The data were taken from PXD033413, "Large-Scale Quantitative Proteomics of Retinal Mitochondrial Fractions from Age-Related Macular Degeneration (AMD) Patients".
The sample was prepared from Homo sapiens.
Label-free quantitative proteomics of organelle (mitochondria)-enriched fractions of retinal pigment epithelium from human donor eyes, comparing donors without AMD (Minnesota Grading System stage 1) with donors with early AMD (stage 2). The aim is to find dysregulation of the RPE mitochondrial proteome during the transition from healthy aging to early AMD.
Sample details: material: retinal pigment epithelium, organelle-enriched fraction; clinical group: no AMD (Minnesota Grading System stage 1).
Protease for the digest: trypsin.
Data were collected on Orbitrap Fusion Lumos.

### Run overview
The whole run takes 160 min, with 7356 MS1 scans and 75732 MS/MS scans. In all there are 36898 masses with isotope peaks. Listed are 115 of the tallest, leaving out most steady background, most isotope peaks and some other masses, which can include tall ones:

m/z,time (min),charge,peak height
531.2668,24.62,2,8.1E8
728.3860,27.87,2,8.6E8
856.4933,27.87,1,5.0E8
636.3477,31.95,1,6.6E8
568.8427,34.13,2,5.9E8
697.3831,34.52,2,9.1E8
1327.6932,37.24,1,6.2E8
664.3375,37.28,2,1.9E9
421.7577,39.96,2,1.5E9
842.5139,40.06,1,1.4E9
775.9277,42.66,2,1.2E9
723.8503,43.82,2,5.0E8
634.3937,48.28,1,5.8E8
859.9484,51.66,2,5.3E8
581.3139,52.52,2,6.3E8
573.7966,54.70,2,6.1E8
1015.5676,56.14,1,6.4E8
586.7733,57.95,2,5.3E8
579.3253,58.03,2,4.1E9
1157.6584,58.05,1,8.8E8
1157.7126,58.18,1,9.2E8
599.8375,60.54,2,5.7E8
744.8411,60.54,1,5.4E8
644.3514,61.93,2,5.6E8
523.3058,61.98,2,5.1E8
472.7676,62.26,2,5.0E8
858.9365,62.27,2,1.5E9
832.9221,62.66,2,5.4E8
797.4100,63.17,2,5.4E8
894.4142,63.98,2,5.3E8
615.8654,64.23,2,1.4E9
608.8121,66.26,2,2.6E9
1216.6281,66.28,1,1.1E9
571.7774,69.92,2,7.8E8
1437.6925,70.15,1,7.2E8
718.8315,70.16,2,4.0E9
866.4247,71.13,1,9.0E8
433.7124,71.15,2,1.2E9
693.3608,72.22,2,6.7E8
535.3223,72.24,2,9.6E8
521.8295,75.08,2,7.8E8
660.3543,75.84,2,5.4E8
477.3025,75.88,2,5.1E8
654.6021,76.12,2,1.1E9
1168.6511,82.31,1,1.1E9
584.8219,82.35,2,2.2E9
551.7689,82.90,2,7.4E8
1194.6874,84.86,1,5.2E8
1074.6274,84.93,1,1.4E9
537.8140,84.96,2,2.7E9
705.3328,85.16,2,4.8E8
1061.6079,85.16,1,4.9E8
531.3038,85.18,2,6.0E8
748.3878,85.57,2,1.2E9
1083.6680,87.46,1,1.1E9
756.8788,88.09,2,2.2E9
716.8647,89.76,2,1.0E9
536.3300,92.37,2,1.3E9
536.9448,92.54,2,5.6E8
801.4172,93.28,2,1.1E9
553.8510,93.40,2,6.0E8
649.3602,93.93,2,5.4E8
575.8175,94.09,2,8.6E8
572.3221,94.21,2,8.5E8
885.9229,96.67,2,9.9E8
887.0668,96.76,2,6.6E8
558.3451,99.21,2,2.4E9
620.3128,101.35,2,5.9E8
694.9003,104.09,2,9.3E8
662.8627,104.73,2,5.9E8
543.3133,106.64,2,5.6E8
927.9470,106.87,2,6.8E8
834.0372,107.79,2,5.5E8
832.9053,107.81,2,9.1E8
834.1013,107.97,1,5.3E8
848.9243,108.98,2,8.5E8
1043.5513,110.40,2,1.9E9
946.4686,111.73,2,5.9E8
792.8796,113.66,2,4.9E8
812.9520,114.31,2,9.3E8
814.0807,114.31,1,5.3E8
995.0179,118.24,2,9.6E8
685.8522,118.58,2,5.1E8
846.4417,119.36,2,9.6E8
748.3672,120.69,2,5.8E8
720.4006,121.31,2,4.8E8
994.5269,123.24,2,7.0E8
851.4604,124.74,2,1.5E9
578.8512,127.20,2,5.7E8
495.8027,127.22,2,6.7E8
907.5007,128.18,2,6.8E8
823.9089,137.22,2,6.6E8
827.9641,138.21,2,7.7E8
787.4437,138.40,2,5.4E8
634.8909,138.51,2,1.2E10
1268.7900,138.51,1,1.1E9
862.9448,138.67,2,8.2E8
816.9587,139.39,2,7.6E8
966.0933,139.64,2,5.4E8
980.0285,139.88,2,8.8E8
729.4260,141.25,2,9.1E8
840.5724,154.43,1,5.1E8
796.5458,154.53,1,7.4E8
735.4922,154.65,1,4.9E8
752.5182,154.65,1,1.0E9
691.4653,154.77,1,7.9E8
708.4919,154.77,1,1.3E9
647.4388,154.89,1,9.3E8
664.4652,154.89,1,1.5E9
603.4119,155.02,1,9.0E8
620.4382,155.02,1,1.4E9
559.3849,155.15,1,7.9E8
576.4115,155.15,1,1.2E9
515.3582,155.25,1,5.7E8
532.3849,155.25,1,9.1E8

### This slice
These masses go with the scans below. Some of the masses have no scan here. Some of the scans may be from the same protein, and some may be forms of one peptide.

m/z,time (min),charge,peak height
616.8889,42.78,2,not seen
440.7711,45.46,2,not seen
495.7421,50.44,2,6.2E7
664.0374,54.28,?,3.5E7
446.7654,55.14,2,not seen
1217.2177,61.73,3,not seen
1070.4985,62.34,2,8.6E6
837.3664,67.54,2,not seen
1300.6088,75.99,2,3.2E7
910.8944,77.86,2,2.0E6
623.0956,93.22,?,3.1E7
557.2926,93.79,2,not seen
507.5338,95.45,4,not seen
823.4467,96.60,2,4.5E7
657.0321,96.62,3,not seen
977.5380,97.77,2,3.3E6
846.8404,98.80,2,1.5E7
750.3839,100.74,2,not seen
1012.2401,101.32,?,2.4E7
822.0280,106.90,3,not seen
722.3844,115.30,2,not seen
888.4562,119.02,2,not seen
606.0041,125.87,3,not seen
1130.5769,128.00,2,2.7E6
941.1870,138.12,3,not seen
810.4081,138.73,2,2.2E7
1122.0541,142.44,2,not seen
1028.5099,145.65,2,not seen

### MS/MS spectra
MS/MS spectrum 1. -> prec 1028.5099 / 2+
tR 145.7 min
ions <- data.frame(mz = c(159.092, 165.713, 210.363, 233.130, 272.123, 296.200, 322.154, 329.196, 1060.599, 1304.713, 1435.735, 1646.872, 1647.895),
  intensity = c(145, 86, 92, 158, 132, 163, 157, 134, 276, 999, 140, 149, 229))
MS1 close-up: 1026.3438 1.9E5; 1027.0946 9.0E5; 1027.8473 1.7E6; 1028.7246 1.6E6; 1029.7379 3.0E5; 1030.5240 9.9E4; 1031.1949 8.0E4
Assigned peaks: 159.09 (immonium W) | 272.12 (internal-AEA) | 322.15 (a2+) | 329.20 (y3+) | 1060.60 (y9+) | 1304.71 (y11+) | 1435.74 (y12+)
First choice: WYAEAMPFPLNFFLPGR (prob. 90%)
Protein: Metaxin-1 (MTX1, Q13505)

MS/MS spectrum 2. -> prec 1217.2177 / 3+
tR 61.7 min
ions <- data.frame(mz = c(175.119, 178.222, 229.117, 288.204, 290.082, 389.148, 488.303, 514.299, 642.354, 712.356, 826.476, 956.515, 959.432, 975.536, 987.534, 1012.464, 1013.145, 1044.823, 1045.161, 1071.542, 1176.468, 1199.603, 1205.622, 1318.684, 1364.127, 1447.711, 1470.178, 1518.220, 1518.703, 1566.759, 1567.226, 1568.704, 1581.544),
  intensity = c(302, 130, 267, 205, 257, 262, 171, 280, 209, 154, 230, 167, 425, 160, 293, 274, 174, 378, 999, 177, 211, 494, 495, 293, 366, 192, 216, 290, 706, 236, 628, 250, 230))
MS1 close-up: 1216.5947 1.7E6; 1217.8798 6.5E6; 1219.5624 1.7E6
Assigned peaks: 175.12 (y1+) | 229.12 (b2+) | 288.20 (y2+) | 389.15 (b3+) | 514.30 (y4+) | 642.35 (y5+) | 826.48 (y7+) | 1205.62 (y10+) | 1318.68 (y11+) | 1518.22 (y25++) | 1566.76 (y26++) | 1568.70 (b26++)
First choice: VEC[Carbamidomethyl]EPPPDTQC[Carbamidomethyl]HVTC[Carbamidomethyl]QQHQLSYEALQPELR (prob. 90%)
Protein: Plexin-B1 (PLXNB1, O43157)

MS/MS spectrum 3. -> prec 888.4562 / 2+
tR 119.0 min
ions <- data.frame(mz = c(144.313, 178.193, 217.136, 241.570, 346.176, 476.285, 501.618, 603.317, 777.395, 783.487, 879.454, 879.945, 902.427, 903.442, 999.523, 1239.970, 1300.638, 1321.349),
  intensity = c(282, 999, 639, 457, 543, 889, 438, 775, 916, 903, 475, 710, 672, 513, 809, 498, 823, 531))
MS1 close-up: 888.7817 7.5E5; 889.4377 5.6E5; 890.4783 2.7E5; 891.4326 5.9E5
Assigned peaks: 346.18 (y3-NH3+) | 476.29 (y4+) | 777.40 (y6+) | 879.45 (parent-H2O++) | 879.95 (parent-NH3++) | 999.52 (b8+) | 1300.64 (b10+)
First choice: RLSVEIWDWDLTSR (prob. 60%); something else (prob. 40%)
Protein: Protein kinase C beta type (PRKCB, P05771), if the peptide is right

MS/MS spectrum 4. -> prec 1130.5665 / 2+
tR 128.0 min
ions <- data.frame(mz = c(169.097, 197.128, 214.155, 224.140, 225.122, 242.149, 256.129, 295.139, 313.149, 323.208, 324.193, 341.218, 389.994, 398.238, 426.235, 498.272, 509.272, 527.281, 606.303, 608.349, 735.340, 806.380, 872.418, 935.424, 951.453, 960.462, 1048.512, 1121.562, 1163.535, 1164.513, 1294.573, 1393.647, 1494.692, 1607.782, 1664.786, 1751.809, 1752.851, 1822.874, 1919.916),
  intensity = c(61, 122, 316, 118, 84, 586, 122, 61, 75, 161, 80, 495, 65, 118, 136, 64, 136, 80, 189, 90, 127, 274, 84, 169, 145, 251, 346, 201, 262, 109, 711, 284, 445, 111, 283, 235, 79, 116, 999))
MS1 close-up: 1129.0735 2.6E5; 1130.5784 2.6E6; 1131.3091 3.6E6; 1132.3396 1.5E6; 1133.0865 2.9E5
Assigned peaks: 169.10 (internal-PA) | 197.13 (internal-VP) | 214.16 (a2+) | 224.14 (b2-H2O+) | 225.12 (b2-NH3+) | 242.15 (b2+) | 256.13 (internal-PAS) | 313.15 (internal-PASG) | 323.21 (b3-H2O+) | 324.19 (b3-NH3+) | 341.22 (b3+) | 426.24 (internal-PASGL) | 527.28 (internal-PASGLT) | 606.30 (y5+) | 735.34 (y6+) | 806.38 (y7+) | 935.42 (y8+) | 951.45 (y18-H2O++) | 960.46 (y18++) | 1048.51 (y9+) | 1121.56 (parent-H2O++) | 1163.54 (y10+) | 1294.57 (y11+) | 1393.65 (y12+) | 1494.69 (y13+) | 1607.78 (y14+) | 1664.79 (y15+) | 1751.81 (y16+) | 1822.87 (y17+) | 1919.92 (y18+)
First choice: QLVPASGLTVMDLEAEGTC[Carbamidomethyl]LR (prob. 99%)
Protein: Pyridoxal-dependent decarboxylase domain-containing protein 1 (PDXDC1, Q6P996) (or a close relative)

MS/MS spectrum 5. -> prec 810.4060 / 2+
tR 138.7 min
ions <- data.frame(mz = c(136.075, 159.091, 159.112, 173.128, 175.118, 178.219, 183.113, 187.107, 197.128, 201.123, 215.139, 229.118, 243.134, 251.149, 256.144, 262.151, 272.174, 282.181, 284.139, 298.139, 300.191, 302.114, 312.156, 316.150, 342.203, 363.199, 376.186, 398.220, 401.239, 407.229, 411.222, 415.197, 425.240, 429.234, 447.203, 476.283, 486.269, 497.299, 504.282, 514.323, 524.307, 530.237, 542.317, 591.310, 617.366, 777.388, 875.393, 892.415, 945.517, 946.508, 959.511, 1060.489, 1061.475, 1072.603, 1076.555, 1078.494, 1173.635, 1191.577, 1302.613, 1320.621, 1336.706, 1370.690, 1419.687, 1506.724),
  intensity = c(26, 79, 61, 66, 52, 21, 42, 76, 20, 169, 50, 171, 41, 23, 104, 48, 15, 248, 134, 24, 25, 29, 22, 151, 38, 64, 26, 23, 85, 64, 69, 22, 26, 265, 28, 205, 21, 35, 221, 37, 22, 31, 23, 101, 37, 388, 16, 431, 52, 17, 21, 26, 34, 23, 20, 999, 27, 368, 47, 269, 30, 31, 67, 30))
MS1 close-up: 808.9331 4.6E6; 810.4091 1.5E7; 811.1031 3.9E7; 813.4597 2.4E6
Assigned peaks: 159.09 (immonium W) | 159.11 (internal-SV-CO) | 173.13 (a2+) | 175.12 (y1+) | 183.11 (b2-H2O+) | 187.11 (internal-SV) | 197.13 (internal-LT-H2O) | 201.12 (b2+) | 215.14 (internal-LT) | 229.12 (internal-VE) | 243.13 (internal-EI) | 262.15 (y2+) | 282.18 (b3-H2O+) | 298.14 (internal-SVE-H2O) | 300.19 (b3+) | 302.11 (internal-WD) | 316.15 (internal-SVE) | 342.20 (internal-VEI) | 363.20 (y3+) | 401.24 (a4+) | 411.22 (b4-H2O+) | 415.20 (internal-IWD) | 429.23 (b4+) | 476.28 (y4+) | 514.32 (a5+) | 524.31 (b5-H2O+) | 542.32 (b5+) | 591.31 (y5+) | 777.39 (y6+) | 875.39 (y7-NH3+) | 892.42 (y7+) | 1060.49 (y8-H2O+) | 1061.48 (y8-NH3+) | 1078.49 (y8+) | 1191.58 (y9+) | 1302.61 (y10-H2O+) | 1320.62 (y10+) | 1419.69 (y11+) | 1506.72 (y12+)
First choice: LSVEIWDWDLTSR (prob. 99%)
Protein: Protein kinase C beta type (PRKCB, P05771)

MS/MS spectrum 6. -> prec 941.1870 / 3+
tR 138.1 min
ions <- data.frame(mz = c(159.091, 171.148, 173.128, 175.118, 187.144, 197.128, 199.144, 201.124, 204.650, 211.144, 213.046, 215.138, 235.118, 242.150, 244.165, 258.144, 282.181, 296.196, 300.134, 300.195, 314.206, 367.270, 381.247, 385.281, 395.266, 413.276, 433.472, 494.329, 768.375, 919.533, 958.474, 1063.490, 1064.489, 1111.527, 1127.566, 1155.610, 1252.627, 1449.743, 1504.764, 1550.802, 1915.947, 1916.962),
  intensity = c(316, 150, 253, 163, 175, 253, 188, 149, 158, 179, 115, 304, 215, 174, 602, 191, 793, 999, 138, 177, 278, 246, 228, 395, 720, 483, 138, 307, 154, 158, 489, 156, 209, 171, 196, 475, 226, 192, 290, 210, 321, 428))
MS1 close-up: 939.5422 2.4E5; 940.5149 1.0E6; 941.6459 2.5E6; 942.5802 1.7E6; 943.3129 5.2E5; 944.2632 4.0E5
Assigned peaks: 171.15 (internal-VV-CO) | 173.13 (internal-TV-CO) | 187.14 (a2+) | 197.13 (b2-H2O+) | 199.14 (internal-VV) | 201.12 (internal-TV) | 211.14 (internal-PL) | 215.14 (b2+) | 235.12 (internal-PH) | 242.15 (internal-LQ) | 244.17 (y2+) | 282.18 (internal-PLA) | 296.20 (b3-H2O+) | 314.21 (b3+) | 381.25 (internal-VPLA) | 385.28 (a4+) | 395.27 (b4-H2O+) | 413.28 (b4+) | 494.33 (b5-H2O+) | 919.53 (y8+) | 958.47 (y17++) | 1155.61 (y21++) | 1449.74 (y13+) | 1550.80 (y14+) | 1915.95 (y17+) | 1916.96 (y17+ isotope)
First choice: LTVVVPLAIPHMTSENTVLQGYTIPK (prob. 90%)
Protein: Cytochrome P450 2U1 (CYP2U1, Q7Z449)

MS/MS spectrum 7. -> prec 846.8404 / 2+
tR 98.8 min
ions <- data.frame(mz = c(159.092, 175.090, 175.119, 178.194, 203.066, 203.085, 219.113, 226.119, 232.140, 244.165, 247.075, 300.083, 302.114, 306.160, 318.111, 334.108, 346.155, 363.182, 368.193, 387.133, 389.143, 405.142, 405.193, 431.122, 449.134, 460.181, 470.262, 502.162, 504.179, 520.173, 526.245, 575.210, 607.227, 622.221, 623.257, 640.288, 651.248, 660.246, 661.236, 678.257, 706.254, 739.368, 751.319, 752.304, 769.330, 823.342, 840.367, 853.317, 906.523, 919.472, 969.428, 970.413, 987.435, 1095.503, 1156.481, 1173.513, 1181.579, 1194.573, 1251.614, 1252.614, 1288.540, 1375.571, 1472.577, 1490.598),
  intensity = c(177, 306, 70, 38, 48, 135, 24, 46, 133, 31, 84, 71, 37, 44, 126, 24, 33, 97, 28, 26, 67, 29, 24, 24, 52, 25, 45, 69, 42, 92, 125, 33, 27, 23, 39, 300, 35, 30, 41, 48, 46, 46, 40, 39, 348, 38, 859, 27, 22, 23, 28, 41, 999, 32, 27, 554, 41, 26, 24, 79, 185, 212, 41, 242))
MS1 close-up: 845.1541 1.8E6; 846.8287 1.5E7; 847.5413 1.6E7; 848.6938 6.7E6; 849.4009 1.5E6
Assigned peaks: 159.09 (immonium W) | 175.09 (a2+) | 175.12 (y1+) | 203.07 (internal-DS) | 203.09 (b2+) | 219.11 (internal-FA) | 232.14 (y2+) | 247.08 (internal-MD) | 302.11 (internal-DW) | 318.11 (b3+) | 334.11 (internal-MDS) | 346.16 (y3-NH3+) | 363.18 (y3+) | 387.13 (b4-H2O+) | 389.14 (internal-SDW) | 405.14 (b4+) | 405.19 (internal-WFA) | 449.13 (internal-MDSD) | 502.16 (b5-H2O+) | 520.17 (b5+) | 526.25 (y4+) | 623.26 (y5-NH3+) | 640.29 (y5+) | 678.26 (a6+) | 706.25 (b6+) | 751.32 (y6-H2O+) | 752.30 (y6-NH3+) | 769.33 (y6+) | 823.34 (y7-NH3+) | 840.37 (y7+) | 853.32 (b7+) | 969.43 (y8-H2O+) | 970.41 (y8-NH3+) | 987.44 (y8+) | 1156.48 (y9-NH3+) | 1173.51 (y9+) | 1288.54 (y10+) | 1375.57 (y11+) | 1472.58 (y12-H2O+) | 1490.60 (y12+)
First choice: AMDSDWFAENYMGR (prob. 99%)
Protein: Trifunctional enzyme subunit beta, mitochondrial (HADHB, P55084)

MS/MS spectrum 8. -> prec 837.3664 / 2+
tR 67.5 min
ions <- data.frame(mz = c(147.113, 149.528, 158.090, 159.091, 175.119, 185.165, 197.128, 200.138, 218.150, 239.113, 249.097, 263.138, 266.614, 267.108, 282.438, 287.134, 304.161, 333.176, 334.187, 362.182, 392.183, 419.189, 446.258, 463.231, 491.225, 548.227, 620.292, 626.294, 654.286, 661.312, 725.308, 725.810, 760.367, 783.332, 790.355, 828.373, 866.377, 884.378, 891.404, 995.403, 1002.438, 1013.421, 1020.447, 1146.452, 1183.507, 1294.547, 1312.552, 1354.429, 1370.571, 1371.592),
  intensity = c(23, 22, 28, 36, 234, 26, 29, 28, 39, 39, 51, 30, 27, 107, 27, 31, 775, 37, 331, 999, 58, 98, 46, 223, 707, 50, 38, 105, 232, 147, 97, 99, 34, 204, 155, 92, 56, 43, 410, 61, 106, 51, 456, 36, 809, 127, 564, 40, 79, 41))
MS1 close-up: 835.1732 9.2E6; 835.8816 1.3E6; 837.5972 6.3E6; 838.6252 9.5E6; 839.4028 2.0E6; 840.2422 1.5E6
Assigned peaks: 158.09 (y1-NH3+) | 175.12 (y1+) | 197.13 (a2+) | 239.11 (internal-HE-CO) | 249.10 (internal-HE-H2O) | 267.11 (internal-HE) | 287.13 (y2-NH3+) | 304.16 (y2+) | 334.19 (a3+) | 362.18 (b3+) | 419.19 (y3+) | 463.23 (a4+) | 491.23 (b4+) | 548.23 (y4+) | 626.29 (a5+) | 654.29 (b5+) | 661.31 (y5+) | 725.31 (y11++) | 725.81 (y11++ isotope) | 783.33 (b6+) | 790.36 (y6+) | 884.38 (b7+) | 891.40 (y7+) | 995.40 (b8-H2O+) | 1002.44 (y8-H2O+) | 1013.42 (b8+) | 1020.45 (y8+) | 1183.51 (y9+) | 1294.55 (y10-H2O+) | 1312.55 (y10+) | 1370.57 (b11+)
First choice: [Gln->pyro-Glu]-QLHEYETELEDER (prob. 99%)
Protein: Myosin-11 (MYH11, P35749)

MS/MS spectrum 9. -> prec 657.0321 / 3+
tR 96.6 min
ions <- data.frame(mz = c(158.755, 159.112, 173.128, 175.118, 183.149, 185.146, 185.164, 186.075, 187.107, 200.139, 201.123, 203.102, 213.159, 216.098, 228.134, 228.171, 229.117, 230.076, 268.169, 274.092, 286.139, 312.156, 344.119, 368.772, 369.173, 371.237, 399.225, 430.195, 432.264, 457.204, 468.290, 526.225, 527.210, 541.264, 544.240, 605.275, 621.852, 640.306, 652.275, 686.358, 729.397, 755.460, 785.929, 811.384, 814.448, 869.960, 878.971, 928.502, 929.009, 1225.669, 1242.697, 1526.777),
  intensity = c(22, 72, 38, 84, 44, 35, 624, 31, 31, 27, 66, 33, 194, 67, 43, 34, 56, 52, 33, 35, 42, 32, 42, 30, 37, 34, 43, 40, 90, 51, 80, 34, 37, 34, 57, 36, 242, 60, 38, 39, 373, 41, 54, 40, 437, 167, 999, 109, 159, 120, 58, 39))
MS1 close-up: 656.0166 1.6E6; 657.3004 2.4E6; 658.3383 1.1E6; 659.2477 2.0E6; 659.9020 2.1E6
Assigned peaks: 159.11 (internal-VS-CO) | 173.13 (internal-IS-CO) | 175.12 (y1+) | 185.16 (a2+) | 187.11 (internal-VS) | 201.12 (internal-IS) | 213.16 (b2+) | 216.10 (internal-SQ) | 229.12 (internal-VE) | 286.14 (internal-VEG) | 399.23 (b4+) | 432.26 (y3+) | 621.85 (y10++) | 729.40 (y12++) | 785.93 (y13++) | 814.45 (y14++) | 869.96 (y15-H2O++) | 878.97 (y15++) | 928.50 (y16++) | 929.01 (y16++ isotope) | 1225.67 (y10-NH3+) | 1242.70 (y10+)
First choice: IVEGISQPIWLVSDTRR (prob. 99%)
Protein: Phosphomevalonate kinase (PMVK, Q15126)

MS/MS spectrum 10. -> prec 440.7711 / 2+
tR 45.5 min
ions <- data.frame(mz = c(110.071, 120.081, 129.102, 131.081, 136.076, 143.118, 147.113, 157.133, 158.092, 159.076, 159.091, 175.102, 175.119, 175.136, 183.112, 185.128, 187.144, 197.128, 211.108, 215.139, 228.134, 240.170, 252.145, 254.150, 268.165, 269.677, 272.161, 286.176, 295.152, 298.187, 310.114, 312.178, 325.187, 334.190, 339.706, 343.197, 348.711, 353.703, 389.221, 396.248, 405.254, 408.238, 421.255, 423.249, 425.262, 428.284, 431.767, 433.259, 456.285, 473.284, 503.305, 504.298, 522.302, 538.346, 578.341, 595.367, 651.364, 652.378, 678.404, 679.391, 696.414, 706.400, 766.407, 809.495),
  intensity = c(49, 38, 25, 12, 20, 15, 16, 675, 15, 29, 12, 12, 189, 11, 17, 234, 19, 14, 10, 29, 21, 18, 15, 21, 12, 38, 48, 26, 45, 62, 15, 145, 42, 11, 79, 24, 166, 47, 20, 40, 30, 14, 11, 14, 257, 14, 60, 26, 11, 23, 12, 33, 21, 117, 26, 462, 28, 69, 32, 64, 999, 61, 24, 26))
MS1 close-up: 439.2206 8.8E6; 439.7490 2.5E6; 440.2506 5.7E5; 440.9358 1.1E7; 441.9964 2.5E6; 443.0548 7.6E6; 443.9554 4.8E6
Assigned peaks: 110.07 (immonium H) | 131.08 (internal-TG-CO) | 157.13 (a2+) | 158.09 (y1-NH3+) | 159.08 (internal-TG) | 175.12 (y1+) | 185.13 (b2+) | 187.14 (internal-LT-CO) | 197.13 (internal-LT-H2O) | 215.14 (internal-LT) | 254.15 (internal-LTG-H2O) | 268.17 (b3-H2O+) | 269.68 (y4++) | 272.16 (internal-LTG) | 286.18 (b3+) | 295.15 (y2-NH3+) | 298.19 (y5++) | 312.18 (y2+) | 325.19 (b4-H2O+) | 339.71 (y6-H2O++) | 343.20 (b4+) | 348.71 (y6++) | 396.25 (y7-H2O++) | 405.25 (y7++) | 408.24 (y3-NH3+) | 421.26 (internal-GLLH) | 425.26 (y3+) | 428.28 (a5+) | 431.77 (parent-H2O++) | 456.29 (b5+) | 538.35 (y4+) | 578.34 (y5-NH3+) | 595.37 (y5+) | 678.40 (y6-H2O+) | 679.39 (y6-NH3+) | 696.41 (y6+) | 809.50 (y7+)
First choice: ALTGLLHR (prob. 99%)
Protein: Trifunctional enzyme subunit beta, mitochondrial (HADHB, P55084)

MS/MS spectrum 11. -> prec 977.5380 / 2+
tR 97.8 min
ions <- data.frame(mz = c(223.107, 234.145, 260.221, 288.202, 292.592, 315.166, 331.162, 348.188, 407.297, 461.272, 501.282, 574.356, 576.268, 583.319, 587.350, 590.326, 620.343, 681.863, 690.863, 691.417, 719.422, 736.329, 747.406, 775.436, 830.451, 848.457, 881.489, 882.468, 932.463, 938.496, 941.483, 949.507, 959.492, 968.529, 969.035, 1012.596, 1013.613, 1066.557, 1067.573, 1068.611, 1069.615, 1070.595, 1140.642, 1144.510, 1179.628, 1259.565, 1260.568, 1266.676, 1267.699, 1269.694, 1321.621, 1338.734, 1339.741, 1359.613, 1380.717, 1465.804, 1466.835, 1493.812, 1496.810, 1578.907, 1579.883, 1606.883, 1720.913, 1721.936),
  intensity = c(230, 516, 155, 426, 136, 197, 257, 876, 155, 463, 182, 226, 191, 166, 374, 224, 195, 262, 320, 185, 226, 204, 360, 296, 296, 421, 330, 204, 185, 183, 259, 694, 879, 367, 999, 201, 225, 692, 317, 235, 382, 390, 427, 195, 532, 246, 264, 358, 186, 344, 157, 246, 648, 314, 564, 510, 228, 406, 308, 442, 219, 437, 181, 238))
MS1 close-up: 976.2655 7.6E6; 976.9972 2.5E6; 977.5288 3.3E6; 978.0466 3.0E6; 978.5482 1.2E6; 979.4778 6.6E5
Assigned peaks: 234.15 (y2+) | 315.17 (internal-LSN) | 331.16 (y3-NH3+) | 348.19 (y3+) | 461.27 (y4+) | 574.36 (y5+) | 583.32 (b5+) | 590.33 (b11++) | 681.86 (b13-H2O++) | 690.86 (b13++) | 747.41 (b14++) | 775.44 (y7+) | 881.49 (b8+) | 938.50 (b9+) | 968.53 (parent-H2O++) | 969.04 (parent-NH3++) | 1066.56 (b10+) | 1179.63 (b11+) | 1266.68 (b12+) | 1380.72 (b13+) | 1465.80 (a14+) | 1493.81 (b14+) | 1606.88 (b15+) | 1720.91 (b16+)
First choice: RPTVEQGLGQLSNLLNSK (prob. 99%)
Protein: Plexin-B1 (PLXNB1, O43157)

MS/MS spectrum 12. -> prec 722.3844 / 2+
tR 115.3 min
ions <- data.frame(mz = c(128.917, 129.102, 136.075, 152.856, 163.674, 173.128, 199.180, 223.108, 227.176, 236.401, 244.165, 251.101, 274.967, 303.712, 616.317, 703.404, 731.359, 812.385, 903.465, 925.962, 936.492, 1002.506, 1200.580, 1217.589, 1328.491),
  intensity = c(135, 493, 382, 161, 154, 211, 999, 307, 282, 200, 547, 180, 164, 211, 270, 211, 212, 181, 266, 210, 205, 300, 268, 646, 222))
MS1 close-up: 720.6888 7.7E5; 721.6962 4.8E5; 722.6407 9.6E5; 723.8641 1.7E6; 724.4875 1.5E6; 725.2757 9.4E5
Assigned peaks: 129.10 (y1-H2O+) | 199.18 (a2+) | 227.18 (b2+) | 244.17 (y2+) | 616.32 (y4+) | 731.36 (y5+) | 1002.51 (y8+) | 1200.58 (y10-NH3+) | 1217.59 (y10+)
First choice: IITNSALDWWPK (prob. 90%)
Protein: Neurofibromin (NF1, P21359)

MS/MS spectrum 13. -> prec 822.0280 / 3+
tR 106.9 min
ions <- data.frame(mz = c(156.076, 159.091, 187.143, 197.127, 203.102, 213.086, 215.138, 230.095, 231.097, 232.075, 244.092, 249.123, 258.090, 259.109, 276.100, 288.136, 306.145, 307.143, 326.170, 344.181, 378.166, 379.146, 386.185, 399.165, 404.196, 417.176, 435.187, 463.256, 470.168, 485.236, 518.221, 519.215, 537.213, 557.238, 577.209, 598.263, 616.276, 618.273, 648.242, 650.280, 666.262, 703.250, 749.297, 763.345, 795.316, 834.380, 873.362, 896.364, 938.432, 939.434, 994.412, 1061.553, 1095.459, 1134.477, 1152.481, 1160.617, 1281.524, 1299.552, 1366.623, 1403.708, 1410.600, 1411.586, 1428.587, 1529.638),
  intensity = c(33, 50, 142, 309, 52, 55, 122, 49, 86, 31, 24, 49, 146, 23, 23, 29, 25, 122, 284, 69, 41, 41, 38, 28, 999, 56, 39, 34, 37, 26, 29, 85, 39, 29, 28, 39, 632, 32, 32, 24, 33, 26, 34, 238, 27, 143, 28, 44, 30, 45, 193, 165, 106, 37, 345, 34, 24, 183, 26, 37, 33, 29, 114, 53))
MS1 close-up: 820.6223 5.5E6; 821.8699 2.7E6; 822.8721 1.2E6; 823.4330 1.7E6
Assigned peaks: 156.08 (y1+) | 159.09 (immonium W) | 518.22 (b4-H2O+) | 703.25 (y6+) | 834.38 (b8+) | 873.36 (y8+)
First choice: AFWMAIGGDRDEIEGLSSDEEH (prob. 60%); something else (prob. 40%)
Protein: Alpha- and gamma-adaptin-binding protein p34 (AAGAB, Q6PD74), if the peptide is right
Likely interfering peptide: LQDQVPETIETLMK, charge 2, m/z 822.93; its peaks: 485.24 (b4+) | 1061.55 (y9+) | 1160.62 (y10+) | 1403.71 (y12+)

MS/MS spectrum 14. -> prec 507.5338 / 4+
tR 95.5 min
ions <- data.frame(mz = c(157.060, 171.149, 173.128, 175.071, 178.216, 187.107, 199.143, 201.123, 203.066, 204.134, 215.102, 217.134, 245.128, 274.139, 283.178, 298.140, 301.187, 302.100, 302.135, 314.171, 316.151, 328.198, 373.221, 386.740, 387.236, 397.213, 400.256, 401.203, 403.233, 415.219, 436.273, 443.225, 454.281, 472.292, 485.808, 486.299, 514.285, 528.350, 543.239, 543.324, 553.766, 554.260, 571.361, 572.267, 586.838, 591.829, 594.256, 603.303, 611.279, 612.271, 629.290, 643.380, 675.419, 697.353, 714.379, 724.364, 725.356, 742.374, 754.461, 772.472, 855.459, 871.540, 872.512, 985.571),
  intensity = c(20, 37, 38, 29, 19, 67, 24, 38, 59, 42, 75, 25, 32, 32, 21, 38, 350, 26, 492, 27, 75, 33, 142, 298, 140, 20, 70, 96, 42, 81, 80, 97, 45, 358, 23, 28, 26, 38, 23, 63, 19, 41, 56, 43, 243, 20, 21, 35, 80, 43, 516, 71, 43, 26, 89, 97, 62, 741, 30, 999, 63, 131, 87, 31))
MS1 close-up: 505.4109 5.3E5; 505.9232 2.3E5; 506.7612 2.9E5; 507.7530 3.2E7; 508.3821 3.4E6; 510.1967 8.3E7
Assigned peaks: 171.15 (internal-VV-CO) | 173.13 (internal-LS-CO) | 175.07 (internal-SD-CO) | 187.11 (y2-NH3+) | 199.14 (internal-VV) | 201.12 (internal-LS) | 203.07 (internal-SD) | 204.13 (y2+) | 215.10 (internal-DV) | 217.13 (internal-PF-CO) | 245.13 (internal-PF) | 283.18 (y3-H2O+) | 298.14 (internal-LSD-H2O) | 301.19 (y3+) | 302.10 (internal-DEG) | 302.14 (internal-SDV) | 314.17 (internal-DVV) | 316.15 (internal-LSD) | 328.20 (b3+) | 373.22 (internal-PFK) | 386.74 (y7++) | 400.26 (y4+) | 401.20 (internal-SDVV) | 415.22 (internal-LSDV) | 436.27 (y8++) | 443.23 (b4+) | 472.29 (internal-VPFK) | 485.81 (y9++) | 528.35 (y5+) | 543.32 (y10++) | 554.26 (b5-H2O+) | 572.27 (b5+) | 586.84 (y11++) | 611.28 (b6-H2O+) | 629.29 (b6+) | 643.38 (y12++) | 675.42 (y6+) | 714.38 (a7+) | 724.36 (b7-H2O+) | 742.37 (b7+) | 772.47 (y7+) | 855.46 (b8+) | 871.54 (y8+)
First choice: KAQDEGLLSDVVPFKVPGK (prob. 99%)
Protein: Trifunctional enzyme subunit beta, mitochondrial (HADHB, P55084)

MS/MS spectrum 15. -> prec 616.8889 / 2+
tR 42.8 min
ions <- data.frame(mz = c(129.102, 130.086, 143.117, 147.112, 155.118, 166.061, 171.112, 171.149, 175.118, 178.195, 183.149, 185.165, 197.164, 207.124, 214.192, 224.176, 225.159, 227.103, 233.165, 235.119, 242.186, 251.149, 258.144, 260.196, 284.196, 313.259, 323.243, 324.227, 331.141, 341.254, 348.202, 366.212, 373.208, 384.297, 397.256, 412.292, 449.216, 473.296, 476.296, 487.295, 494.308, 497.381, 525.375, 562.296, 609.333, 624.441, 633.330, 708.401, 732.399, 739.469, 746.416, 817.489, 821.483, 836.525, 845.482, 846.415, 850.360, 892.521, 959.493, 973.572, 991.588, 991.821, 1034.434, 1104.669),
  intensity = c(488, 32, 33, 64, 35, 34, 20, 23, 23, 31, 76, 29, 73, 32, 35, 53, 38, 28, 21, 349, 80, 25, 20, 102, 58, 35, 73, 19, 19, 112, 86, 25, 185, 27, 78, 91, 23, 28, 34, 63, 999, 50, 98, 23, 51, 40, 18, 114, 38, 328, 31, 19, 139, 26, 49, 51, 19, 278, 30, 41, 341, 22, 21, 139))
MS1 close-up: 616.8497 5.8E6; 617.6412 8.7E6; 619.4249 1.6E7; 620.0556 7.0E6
Assigned peaks: 129.10 (y1-H2O+) | 130.09 (y1-NH3+) | 143.12 (internal-VA-CO) | 147.11 (y1+) | 171.11 (internal-VA) | 207.12 (internal-PH-CO) | 214.19 (a2+) | 224.18 (b2-H2O+) | 225.16 (b2-NH3+) | 235.12 (internal-PH) | 242.19 (b2+) | 251.15 (internal-HI) | 260.20 (y2+) | 284.20 (internal-LVA) | 313.26 (a3+) | 323.24 (b3-H2O+) | 324.23 (b3-NH3+) | 341.25 (b3+) | 348.20 (internal-PHI) | 384.30 (a4+) | 397.26 (y3+) | 412.29 (b4+) | 449.22 (internal-VDPH) | 476.30 (y4-H2O+) | 487.30 (b9++) | 494.31 (y4+) | 497.38 (a5+) | 525.38 (b5+) | 609.33 (y5+) | 624.44 (b6+) | 708.40 (y6+) | 739.47 (b7+) | 821.48 (y7+) | 836.53 (b8+) | 892.52 (y8+) | 973.57 (b9+) | 991.59 (y9+) | 1104.67 (y10+)
First choice: KLVAIVDPHIK (prob. 99%)
Protein: Neutral alpha-glucosidase AB (GANAB, Q14697)

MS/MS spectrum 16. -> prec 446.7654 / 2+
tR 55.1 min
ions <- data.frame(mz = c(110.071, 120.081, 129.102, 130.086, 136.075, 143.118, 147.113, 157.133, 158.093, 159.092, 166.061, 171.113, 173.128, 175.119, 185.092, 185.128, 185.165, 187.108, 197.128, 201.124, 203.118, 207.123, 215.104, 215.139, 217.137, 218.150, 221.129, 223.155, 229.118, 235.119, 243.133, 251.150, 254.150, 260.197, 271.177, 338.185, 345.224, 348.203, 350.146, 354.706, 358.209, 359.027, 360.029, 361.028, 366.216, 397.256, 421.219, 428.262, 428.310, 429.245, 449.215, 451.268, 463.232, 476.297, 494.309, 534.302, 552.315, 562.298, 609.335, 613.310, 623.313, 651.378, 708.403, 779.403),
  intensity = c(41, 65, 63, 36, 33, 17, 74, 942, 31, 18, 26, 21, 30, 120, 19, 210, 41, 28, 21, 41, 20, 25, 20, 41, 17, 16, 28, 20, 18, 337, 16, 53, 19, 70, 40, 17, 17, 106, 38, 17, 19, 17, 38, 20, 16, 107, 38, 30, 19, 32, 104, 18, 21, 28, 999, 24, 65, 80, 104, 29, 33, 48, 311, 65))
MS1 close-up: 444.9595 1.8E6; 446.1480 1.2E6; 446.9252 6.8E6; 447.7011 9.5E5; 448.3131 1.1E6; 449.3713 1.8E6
Compared with scan 15, the neutral mass is about 340.25 Da lighter. The peaks in common include scan 15's y1+, y2+, y3+, y4+, y5+ and y6+. Moved by the same mass: scan 15's b5+ to 185.13 (b2+ here).
Assigned peaks: 110.07 (immonium H) | 129.10 (y1-H2O+) | 130.09 (y1-NH3+) | 147.11 (y1+) | 157.13 (a2+) | 185.13 (b2+) | 187.11 (internal-VD-CO) | 207.12 (internal-PH-CO) | 215.10 (internal-VD) | 223.16 (internal-HI-CO) | 235.12 (internal-PH) | 251.15 (internal-HI) | 260.20 (y2+) | 348.20 (internal-PHI) | 350.15 (internal-DPH) | 354.71 (y6++) | 397.26 (y3+) | 449.22 (internal-VDPH) | 463.23 (internal-DPHI) | 476.30 (y4-H2O+) | 494.31 (y4+) | 609.34 (y5+) | 708.40 (y6+)
First choice: AIVDPHIK (prob. 99%)
Protein: Neutral alpha-glucosidase AB (GANAB, Q14697)

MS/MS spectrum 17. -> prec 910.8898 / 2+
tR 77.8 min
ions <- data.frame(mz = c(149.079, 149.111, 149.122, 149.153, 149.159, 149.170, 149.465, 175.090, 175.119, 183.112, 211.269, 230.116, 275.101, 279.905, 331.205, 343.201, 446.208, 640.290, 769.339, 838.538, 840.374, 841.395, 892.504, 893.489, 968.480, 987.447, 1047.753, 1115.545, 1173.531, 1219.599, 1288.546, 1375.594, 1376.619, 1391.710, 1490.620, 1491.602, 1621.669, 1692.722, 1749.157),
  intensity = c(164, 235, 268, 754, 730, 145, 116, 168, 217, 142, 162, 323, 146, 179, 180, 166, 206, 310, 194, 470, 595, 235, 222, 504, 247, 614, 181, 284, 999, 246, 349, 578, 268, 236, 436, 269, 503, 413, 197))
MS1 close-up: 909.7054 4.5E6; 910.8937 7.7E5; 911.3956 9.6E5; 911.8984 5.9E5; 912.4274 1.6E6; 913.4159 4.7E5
Relative to scan 7, the neutral mass is about 128.10 Da heavier. Shared peaks include that scan's y5+, y6+, y7+, y8+, y9+, y10+, y11+ and y12+. Shifted by that mass: scan 7's b3+ to 446.21 (b4+ here).
Assigned peaks: 175.12 (y1+) | 183.11 (b2-NH3+) | 446.21 (b4+) | 640.29 (y5+) | 769.34 (y6+) | 840.37 (y7+) | 987.45 (y8+) | 1173.53 (y9+) | 1288.55 (y10+) | 1375.59 (y11+) | 1490.62 (y12+) | 1621.67 (y13+) | 1692.72 (y14+)
First choice: KAMDSDWFAENYMGR (prob. 99%)
Protein: Trifunctional enzyme subunit beta, mitochondrial (HADHB, P55084)

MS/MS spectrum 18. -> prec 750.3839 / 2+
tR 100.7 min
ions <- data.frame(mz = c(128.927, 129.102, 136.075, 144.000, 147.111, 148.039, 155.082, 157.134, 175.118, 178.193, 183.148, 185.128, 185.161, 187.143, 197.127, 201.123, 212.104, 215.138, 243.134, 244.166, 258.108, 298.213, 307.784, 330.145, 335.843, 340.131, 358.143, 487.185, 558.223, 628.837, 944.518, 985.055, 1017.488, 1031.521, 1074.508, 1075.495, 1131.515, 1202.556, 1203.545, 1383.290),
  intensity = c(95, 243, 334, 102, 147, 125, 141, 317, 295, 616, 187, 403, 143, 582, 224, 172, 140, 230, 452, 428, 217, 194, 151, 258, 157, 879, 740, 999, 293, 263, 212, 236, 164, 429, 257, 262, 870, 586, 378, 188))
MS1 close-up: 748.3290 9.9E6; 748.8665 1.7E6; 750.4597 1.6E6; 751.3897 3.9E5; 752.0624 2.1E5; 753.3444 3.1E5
Assigned peaks: 136.08 (immonium Y) | 157.13 (a2+) | 175.12 (y1+) | 185.13 (b2+) | 298.21 (b3+) | 1017.49 (y8+) | 1074.51 (y9+) | 1131.52 (y10+) | 1202.56 (y11+)
First choice: ALLAGGGFSTWTYR (prob. 90%)
Protein: Exostosin-2 (EXT2, Q93063)

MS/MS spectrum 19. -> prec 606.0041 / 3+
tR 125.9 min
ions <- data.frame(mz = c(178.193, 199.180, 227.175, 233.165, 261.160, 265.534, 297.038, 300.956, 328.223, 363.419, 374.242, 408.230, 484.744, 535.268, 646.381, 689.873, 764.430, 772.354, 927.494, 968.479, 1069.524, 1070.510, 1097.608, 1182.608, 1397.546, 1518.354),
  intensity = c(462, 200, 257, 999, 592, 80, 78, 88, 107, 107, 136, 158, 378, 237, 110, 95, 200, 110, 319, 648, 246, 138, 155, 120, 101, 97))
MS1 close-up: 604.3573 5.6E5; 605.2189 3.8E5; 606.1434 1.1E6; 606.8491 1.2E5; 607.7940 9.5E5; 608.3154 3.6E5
Assigned peaks: 199.18 (internal-IL-CO) | 227.18 (internal-IL) | 233.17 (a2+) | 261.16 (b2+) | 328.22 (internal-LLT) | 374.24 (internal-FIL) | 408.23 (b3+) | 484.74 (y9++) | 535.27 (y10++) | 772.35 (y7+) | 968.48 (y9+) | 1069.52 (y10+) | 1182.61 (y11+)
First choice: LFFILLTPVNHSTADK (prob. 90%)
Protein: Intermembrane lipid transfer protein VPS13A (VPS13A, Q96RL7)

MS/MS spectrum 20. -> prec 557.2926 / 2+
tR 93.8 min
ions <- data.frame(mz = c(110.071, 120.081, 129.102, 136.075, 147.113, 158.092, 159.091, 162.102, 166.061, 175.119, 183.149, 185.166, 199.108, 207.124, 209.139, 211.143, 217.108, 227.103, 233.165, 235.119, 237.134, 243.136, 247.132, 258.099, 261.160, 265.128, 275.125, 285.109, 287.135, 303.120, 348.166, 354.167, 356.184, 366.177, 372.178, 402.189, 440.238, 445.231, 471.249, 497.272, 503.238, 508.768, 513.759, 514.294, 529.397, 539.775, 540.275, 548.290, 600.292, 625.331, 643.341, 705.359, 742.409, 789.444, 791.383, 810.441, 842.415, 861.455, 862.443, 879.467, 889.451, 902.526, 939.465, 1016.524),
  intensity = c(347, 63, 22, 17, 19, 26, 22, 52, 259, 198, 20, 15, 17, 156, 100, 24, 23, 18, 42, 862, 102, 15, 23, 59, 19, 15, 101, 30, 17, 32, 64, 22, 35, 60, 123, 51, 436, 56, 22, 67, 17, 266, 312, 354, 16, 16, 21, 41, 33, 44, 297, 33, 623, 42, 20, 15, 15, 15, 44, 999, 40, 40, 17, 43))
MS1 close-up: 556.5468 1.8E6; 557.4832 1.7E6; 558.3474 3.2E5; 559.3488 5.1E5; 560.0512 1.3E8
Assigned peaks: 110.07 (immonium H) | 158.09 (y1-NH3+) | 175.12 (y1+) | 183.15 (internal-PL-CO) | 199.11 (internal-EP-CO) | 207.12 (a2+) | 209.14 (internal-HV-CO) | 211.14 (internal-PL) | 217.11 (b2-H2O+) | 227.10 (internal-EP) | 235.12 (b2+) | 237.13 (internal-HV) | 243.14 (internal-LE) | 247.13 (internal-HH-CO) | 275.13 (internal-HH) | 287.14 (y2-NH3+) | 348.17 (internal-HVE-H2O) | 354.17 (b3-H2O+) | 366.18 (internal-HVE) | 372.18 (b3+) | 440.24 (y7++) | 471.25 (b4+) | 497.27 (y4-NH3+) | 503.24 (internal-HHVE) | 508.77 (y8++) | 514.29 (y4+) | 548.29 (parent-H2O++) | 600.29 (b5+) | 625.33 (y5-H2O+) | 643.34 (y5+) | 742.41 (y6+) | 861.46 (y7-H2O+) | 862.44 (y7-NH3+) | 879.47 (y7+) | 939.47 (b8+) | 1016.52 (y8+)
First choice: PHHVEPLER (prob. 99%)
Protein: Serpin H1 (SERPINH1, P50454)

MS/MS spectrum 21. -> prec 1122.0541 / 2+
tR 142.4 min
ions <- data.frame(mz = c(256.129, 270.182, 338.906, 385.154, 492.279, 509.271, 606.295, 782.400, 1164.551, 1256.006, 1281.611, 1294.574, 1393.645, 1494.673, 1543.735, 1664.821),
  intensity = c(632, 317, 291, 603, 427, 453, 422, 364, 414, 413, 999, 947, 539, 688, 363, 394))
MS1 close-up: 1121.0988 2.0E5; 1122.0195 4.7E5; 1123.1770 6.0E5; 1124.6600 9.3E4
Relative to scan 4, the neutral mass is about 17.02 Da lighter. Recurring here: that scan's y5+, y11+, y12+, y13+ and y15+.
Assigned peaks: 256.13 (internal-PAS) | 492.28 (b5+) | 606.30 (y5+) | 1294.57 (y11+) | 1393.65 (y12+) | 1494.67 (y13+) | 1664.82 (y15+)
First choice: [Gln->pyro-Glu]-QLVPASGLTVMDLEAEGTC[Carbamidomethyl]LR (prob. 90%)
Protein: Pyridoxal-dependent decarboxylase domain-containing protein 1 (PDXDC1, Q6P996) (or a close relative)

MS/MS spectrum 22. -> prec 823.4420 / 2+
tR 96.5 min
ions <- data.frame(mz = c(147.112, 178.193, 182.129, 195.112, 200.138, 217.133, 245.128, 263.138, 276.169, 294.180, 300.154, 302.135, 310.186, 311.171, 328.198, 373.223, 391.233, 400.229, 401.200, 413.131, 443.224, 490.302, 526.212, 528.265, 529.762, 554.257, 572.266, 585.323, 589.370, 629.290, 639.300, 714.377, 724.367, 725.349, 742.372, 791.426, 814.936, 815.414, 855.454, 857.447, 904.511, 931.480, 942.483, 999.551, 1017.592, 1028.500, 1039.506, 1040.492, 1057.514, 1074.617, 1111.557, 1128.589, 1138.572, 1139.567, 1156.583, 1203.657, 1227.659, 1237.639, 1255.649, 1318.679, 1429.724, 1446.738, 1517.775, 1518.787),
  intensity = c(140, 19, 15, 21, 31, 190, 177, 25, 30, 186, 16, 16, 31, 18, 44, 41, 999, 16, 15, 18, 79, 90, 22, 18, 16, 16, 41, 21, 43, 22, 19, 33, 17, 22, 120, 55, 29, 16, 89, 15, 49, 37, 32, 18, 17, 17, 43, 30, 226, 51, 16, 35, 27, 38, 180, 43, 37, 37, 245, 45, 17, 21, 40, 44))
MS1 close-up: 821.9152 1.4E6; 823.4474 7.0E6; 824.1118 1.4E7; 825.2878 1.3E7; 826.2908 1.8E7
Compared with scan 14, this peptide measures about 381.24 Da lighter. Shared peaks include that scan's b3+, b4+, b5+, b6+, b7+ and b8+. Moved by the same mass: scan 14's y5+ to 147.11 (y1+ here), y6+ to 294.18 (y2+ here), y7+ to 391.23 (y3+ here), y8+ to 490.30 (y4+ here).
Assigned peaks: 147.11 (y1+) | 182.13 (b2-H2O+) | 200.14 (b2+) | 217.13 (internal-PF-CO) | 245.13 (internal-PF) | 276.17 (y2-H2O+) | 294.18 (y2+) | 300.15 (internal-EGL) | 302.14 (internal-SDV) | 310.19 (b3-H2O+) | 311.17 (b3-NH3+) | 328.20 (b3+) | 373.22 (y3-H2O+) | 391.23 (y3+) | 401.20 (internal-SDVV) | 443.22 (b4+) | 490.30 (y4+) | 554.26 (b5-H2O+) | 572.27 (b5+) | 589.37 (y5+) | 629.29 (b6+) | 714.38 (a7+) | 724.37 (b7-H2O+) | 725.35 (b7-NH3+) | 742.37 (b7+) | 791.43 (y7+) | 855.45 (b8+) | 904.51 (y8+) | 942.48 (b9+) | 1017.59 (y9+) | 1039.51 (b10-H2O+) | 1040.49 (b10-NH3+) | 1057.51 (b10+) | 1074.62 (y10+) | 1128.59 (a11+) | 1138.57 (b11-H2O+) | 1139.57 (b11-H2O+ isotope) | 1156.58 (b11+) | 1203.66 (y11+) | 1227.66 (a12+) | 1237.64 (b12-H2O+) | 1255.65 (b12+) | 1318.68 (y12+) | 1429.72 (y13-NH3+) | 1446.74 (y13+) | 1517.78 (y14+) | 1518.79 (y14+ isotope)
First choice: KAQDEGLLSDVVPFK (prob. 99%)
Protein: Trifunctional enzyme subunit beta, mitochondrial (HADHB, P55084)

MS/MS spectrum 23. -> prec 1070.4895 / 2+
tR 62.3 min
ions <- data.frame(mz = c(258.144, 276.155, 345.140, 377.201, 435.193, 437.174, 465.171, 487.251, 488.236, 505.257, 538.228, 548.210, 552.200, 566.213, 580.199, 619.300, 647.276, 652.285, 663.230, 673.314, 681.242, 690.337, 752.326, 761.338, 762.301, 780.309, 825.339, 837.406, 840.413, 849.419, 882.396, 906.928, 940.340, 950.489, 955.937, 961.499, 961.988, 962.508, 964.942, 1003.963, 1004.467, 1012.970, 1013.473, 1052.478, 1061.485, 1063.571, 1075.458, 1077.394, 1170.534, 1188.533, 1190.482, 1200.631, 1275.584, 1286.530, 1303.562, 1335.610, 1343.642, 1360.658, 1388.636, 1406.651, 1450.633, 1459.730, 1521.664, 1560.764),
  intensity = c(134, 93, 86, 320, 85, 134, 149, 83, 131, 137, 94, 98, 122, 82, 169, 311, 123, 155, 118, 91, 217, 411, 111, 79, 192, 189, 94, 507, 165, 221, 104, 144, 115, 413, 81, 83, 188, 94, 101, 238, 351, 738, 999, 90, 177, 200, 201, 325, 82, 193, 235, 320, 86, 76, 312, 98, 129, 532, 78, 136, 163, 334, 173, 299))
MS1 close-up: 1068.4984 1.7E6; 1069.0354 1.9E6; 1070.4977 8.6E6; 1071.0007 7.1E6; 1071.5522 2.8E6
Assigned peaks: 258.14 (y2-H2O+) | 276.16 (y2+) | 377.20 (y3+) | 465.17 (internal-PDDH) | 487.25 (y4-H2O+) | 488.24 (y4-NH3+) | 505.26 (y4+) | 552.20 (a5+) | 566.21 (internal-PDDHT) | 580.20 (b5+) | 619.30 (y5+) | 652.29 (b11++) | 663.23 (b6-H2O+) | 673.31 (y6-NH3+) | 681.24 (b6+) | 690.34 (y6+) | 752.33 (b13-H2O++) | 761.34 (b13++) | 762.30 (b7-H2O+) | 780.31 (b7+) | 837.41 (y7+) | 840.41 (y14-H2O++) | 849.42 (y14++) | 882.40 (b15++) | 906.93 (y15++) | 940.34 (b8+) | 950.49 (y8+) | 955.94 (y16-NH3++) | 1003.96 (y17-H2O++) | 1004.47 (y17-NH3++) | 1012.97 (y17++) | 1013.47 (y17++ isotope) | 1061.49 (parent-H2O++) | 1063.57 (y9+) | 1077.39 (b9+) | 1190.48 (b10+) | 1200.63 (y10+) | 1303.56 (b11+) | 1343.64 (y11-NH3+) | 1360.66 (y11+) | 1450.63 (b12+) | 1459.73 (y12+) | 1521.66 (b13+) | 1560.76 (y13+)
First choice: DPDDHTVC[Carbamidomethyl]HLLFANQTEK (prob. 99%)
Protein: NADH-cytochrome b5 reductase 3 (CYB5R3, P00387)

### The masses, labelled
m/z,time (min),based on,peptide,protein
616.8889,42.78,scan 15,KLVAIVDPHIK,GANAB
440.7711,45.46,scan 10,ALTGLLHR,HADHB
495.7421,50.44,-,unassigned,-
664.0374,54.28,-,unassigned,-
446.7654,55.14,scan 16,AIVDPHIK,GANAB
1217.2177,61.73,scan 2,VEC[Carbamidomethyl]EPPPDTQC[Carbamidomethyl]HVTC[Carbamidomethyl]QQHQLSYEALQPELR,PLXNB1
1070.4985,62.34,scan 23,DPDDHTVC[Carbamidomethyl]HLLFANQTEK,CYB5R3
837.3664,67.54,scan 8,[Gln->pyro-Glu]-QLHEYETELEDER,MYH11
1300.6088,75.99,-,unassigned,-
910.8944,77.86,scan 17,KAMDSDWFAENYMGR,HADHB
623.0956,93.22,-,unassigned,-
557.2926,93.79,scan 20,PHHVEPLER,SERPINH1
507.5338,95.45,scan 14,KAQDEGLLSDVVPFKVPGK,HADHB
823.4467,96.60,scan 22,KAQDEGLLSDVVPFK,HADHB
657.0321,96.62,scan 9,IVEGISQPIWLVSDTRR,PMVK
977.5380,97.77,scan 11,RPTVEQGLGQLSNLLNSK,PLXNB1
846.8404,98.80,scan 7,AMDSDWFAENYMGR,HADHB
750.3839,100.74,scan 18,ALLAGGGFSTWTYR,EXT2
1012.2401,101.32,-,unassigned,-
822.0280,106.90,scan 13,AFWMAIGGDRDEIEGLSSDEEH (uncertain),"AAGAB, if the peptide is right"
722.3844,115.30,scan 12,IITNSALDWWPK,NF1
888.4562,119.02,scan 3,RLSVEIWDWDLTSR (uncertain),"PRKCB, if the peptide is right"
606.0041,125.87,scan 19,LFFILLTPVNHSTADK,VPS13A
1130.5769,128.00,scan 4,QLVPASGLTVMDLEAEGTC[Carbamidomethyl]LR,PDXDC1 (or a close relative)
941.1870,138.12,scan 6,LTVVVPLAIPHMTSENTVLQGYTIPK,CYP2U1
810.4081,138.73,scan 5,LSVEIWDWDLTSR,PRKCB
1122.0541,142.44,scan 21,[Gln->pyro-Glu]-QLVPASGLTVMDLEAEGTC[Carbamidomethyl]LR,PDXDC1 (or a close relative)
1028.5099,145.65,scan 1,WYAEAMPFPLNFFLPGR,MTX1

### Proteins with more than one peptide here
- Scans 2 and 11: 2 peptides of Plexin-B1 (PLXNB1, O43157). These scans cover residues 967-996 and 1596-1613 of its 2135 residues.
- Scans 7, 10, 14, 17 and 22: 5 peptides of Trifunctional enzyme subunit beta, mitochondrial (HADHB, P55084). These scans cover residues 83-90, 254-272 and 391-405 of its 474 residues.
- Scans 15 and 16: 2 peptides of Neutral alpha-glucosidase AB (GANAB, Q14697). These scans cover residues 462-472 of its 944 residues.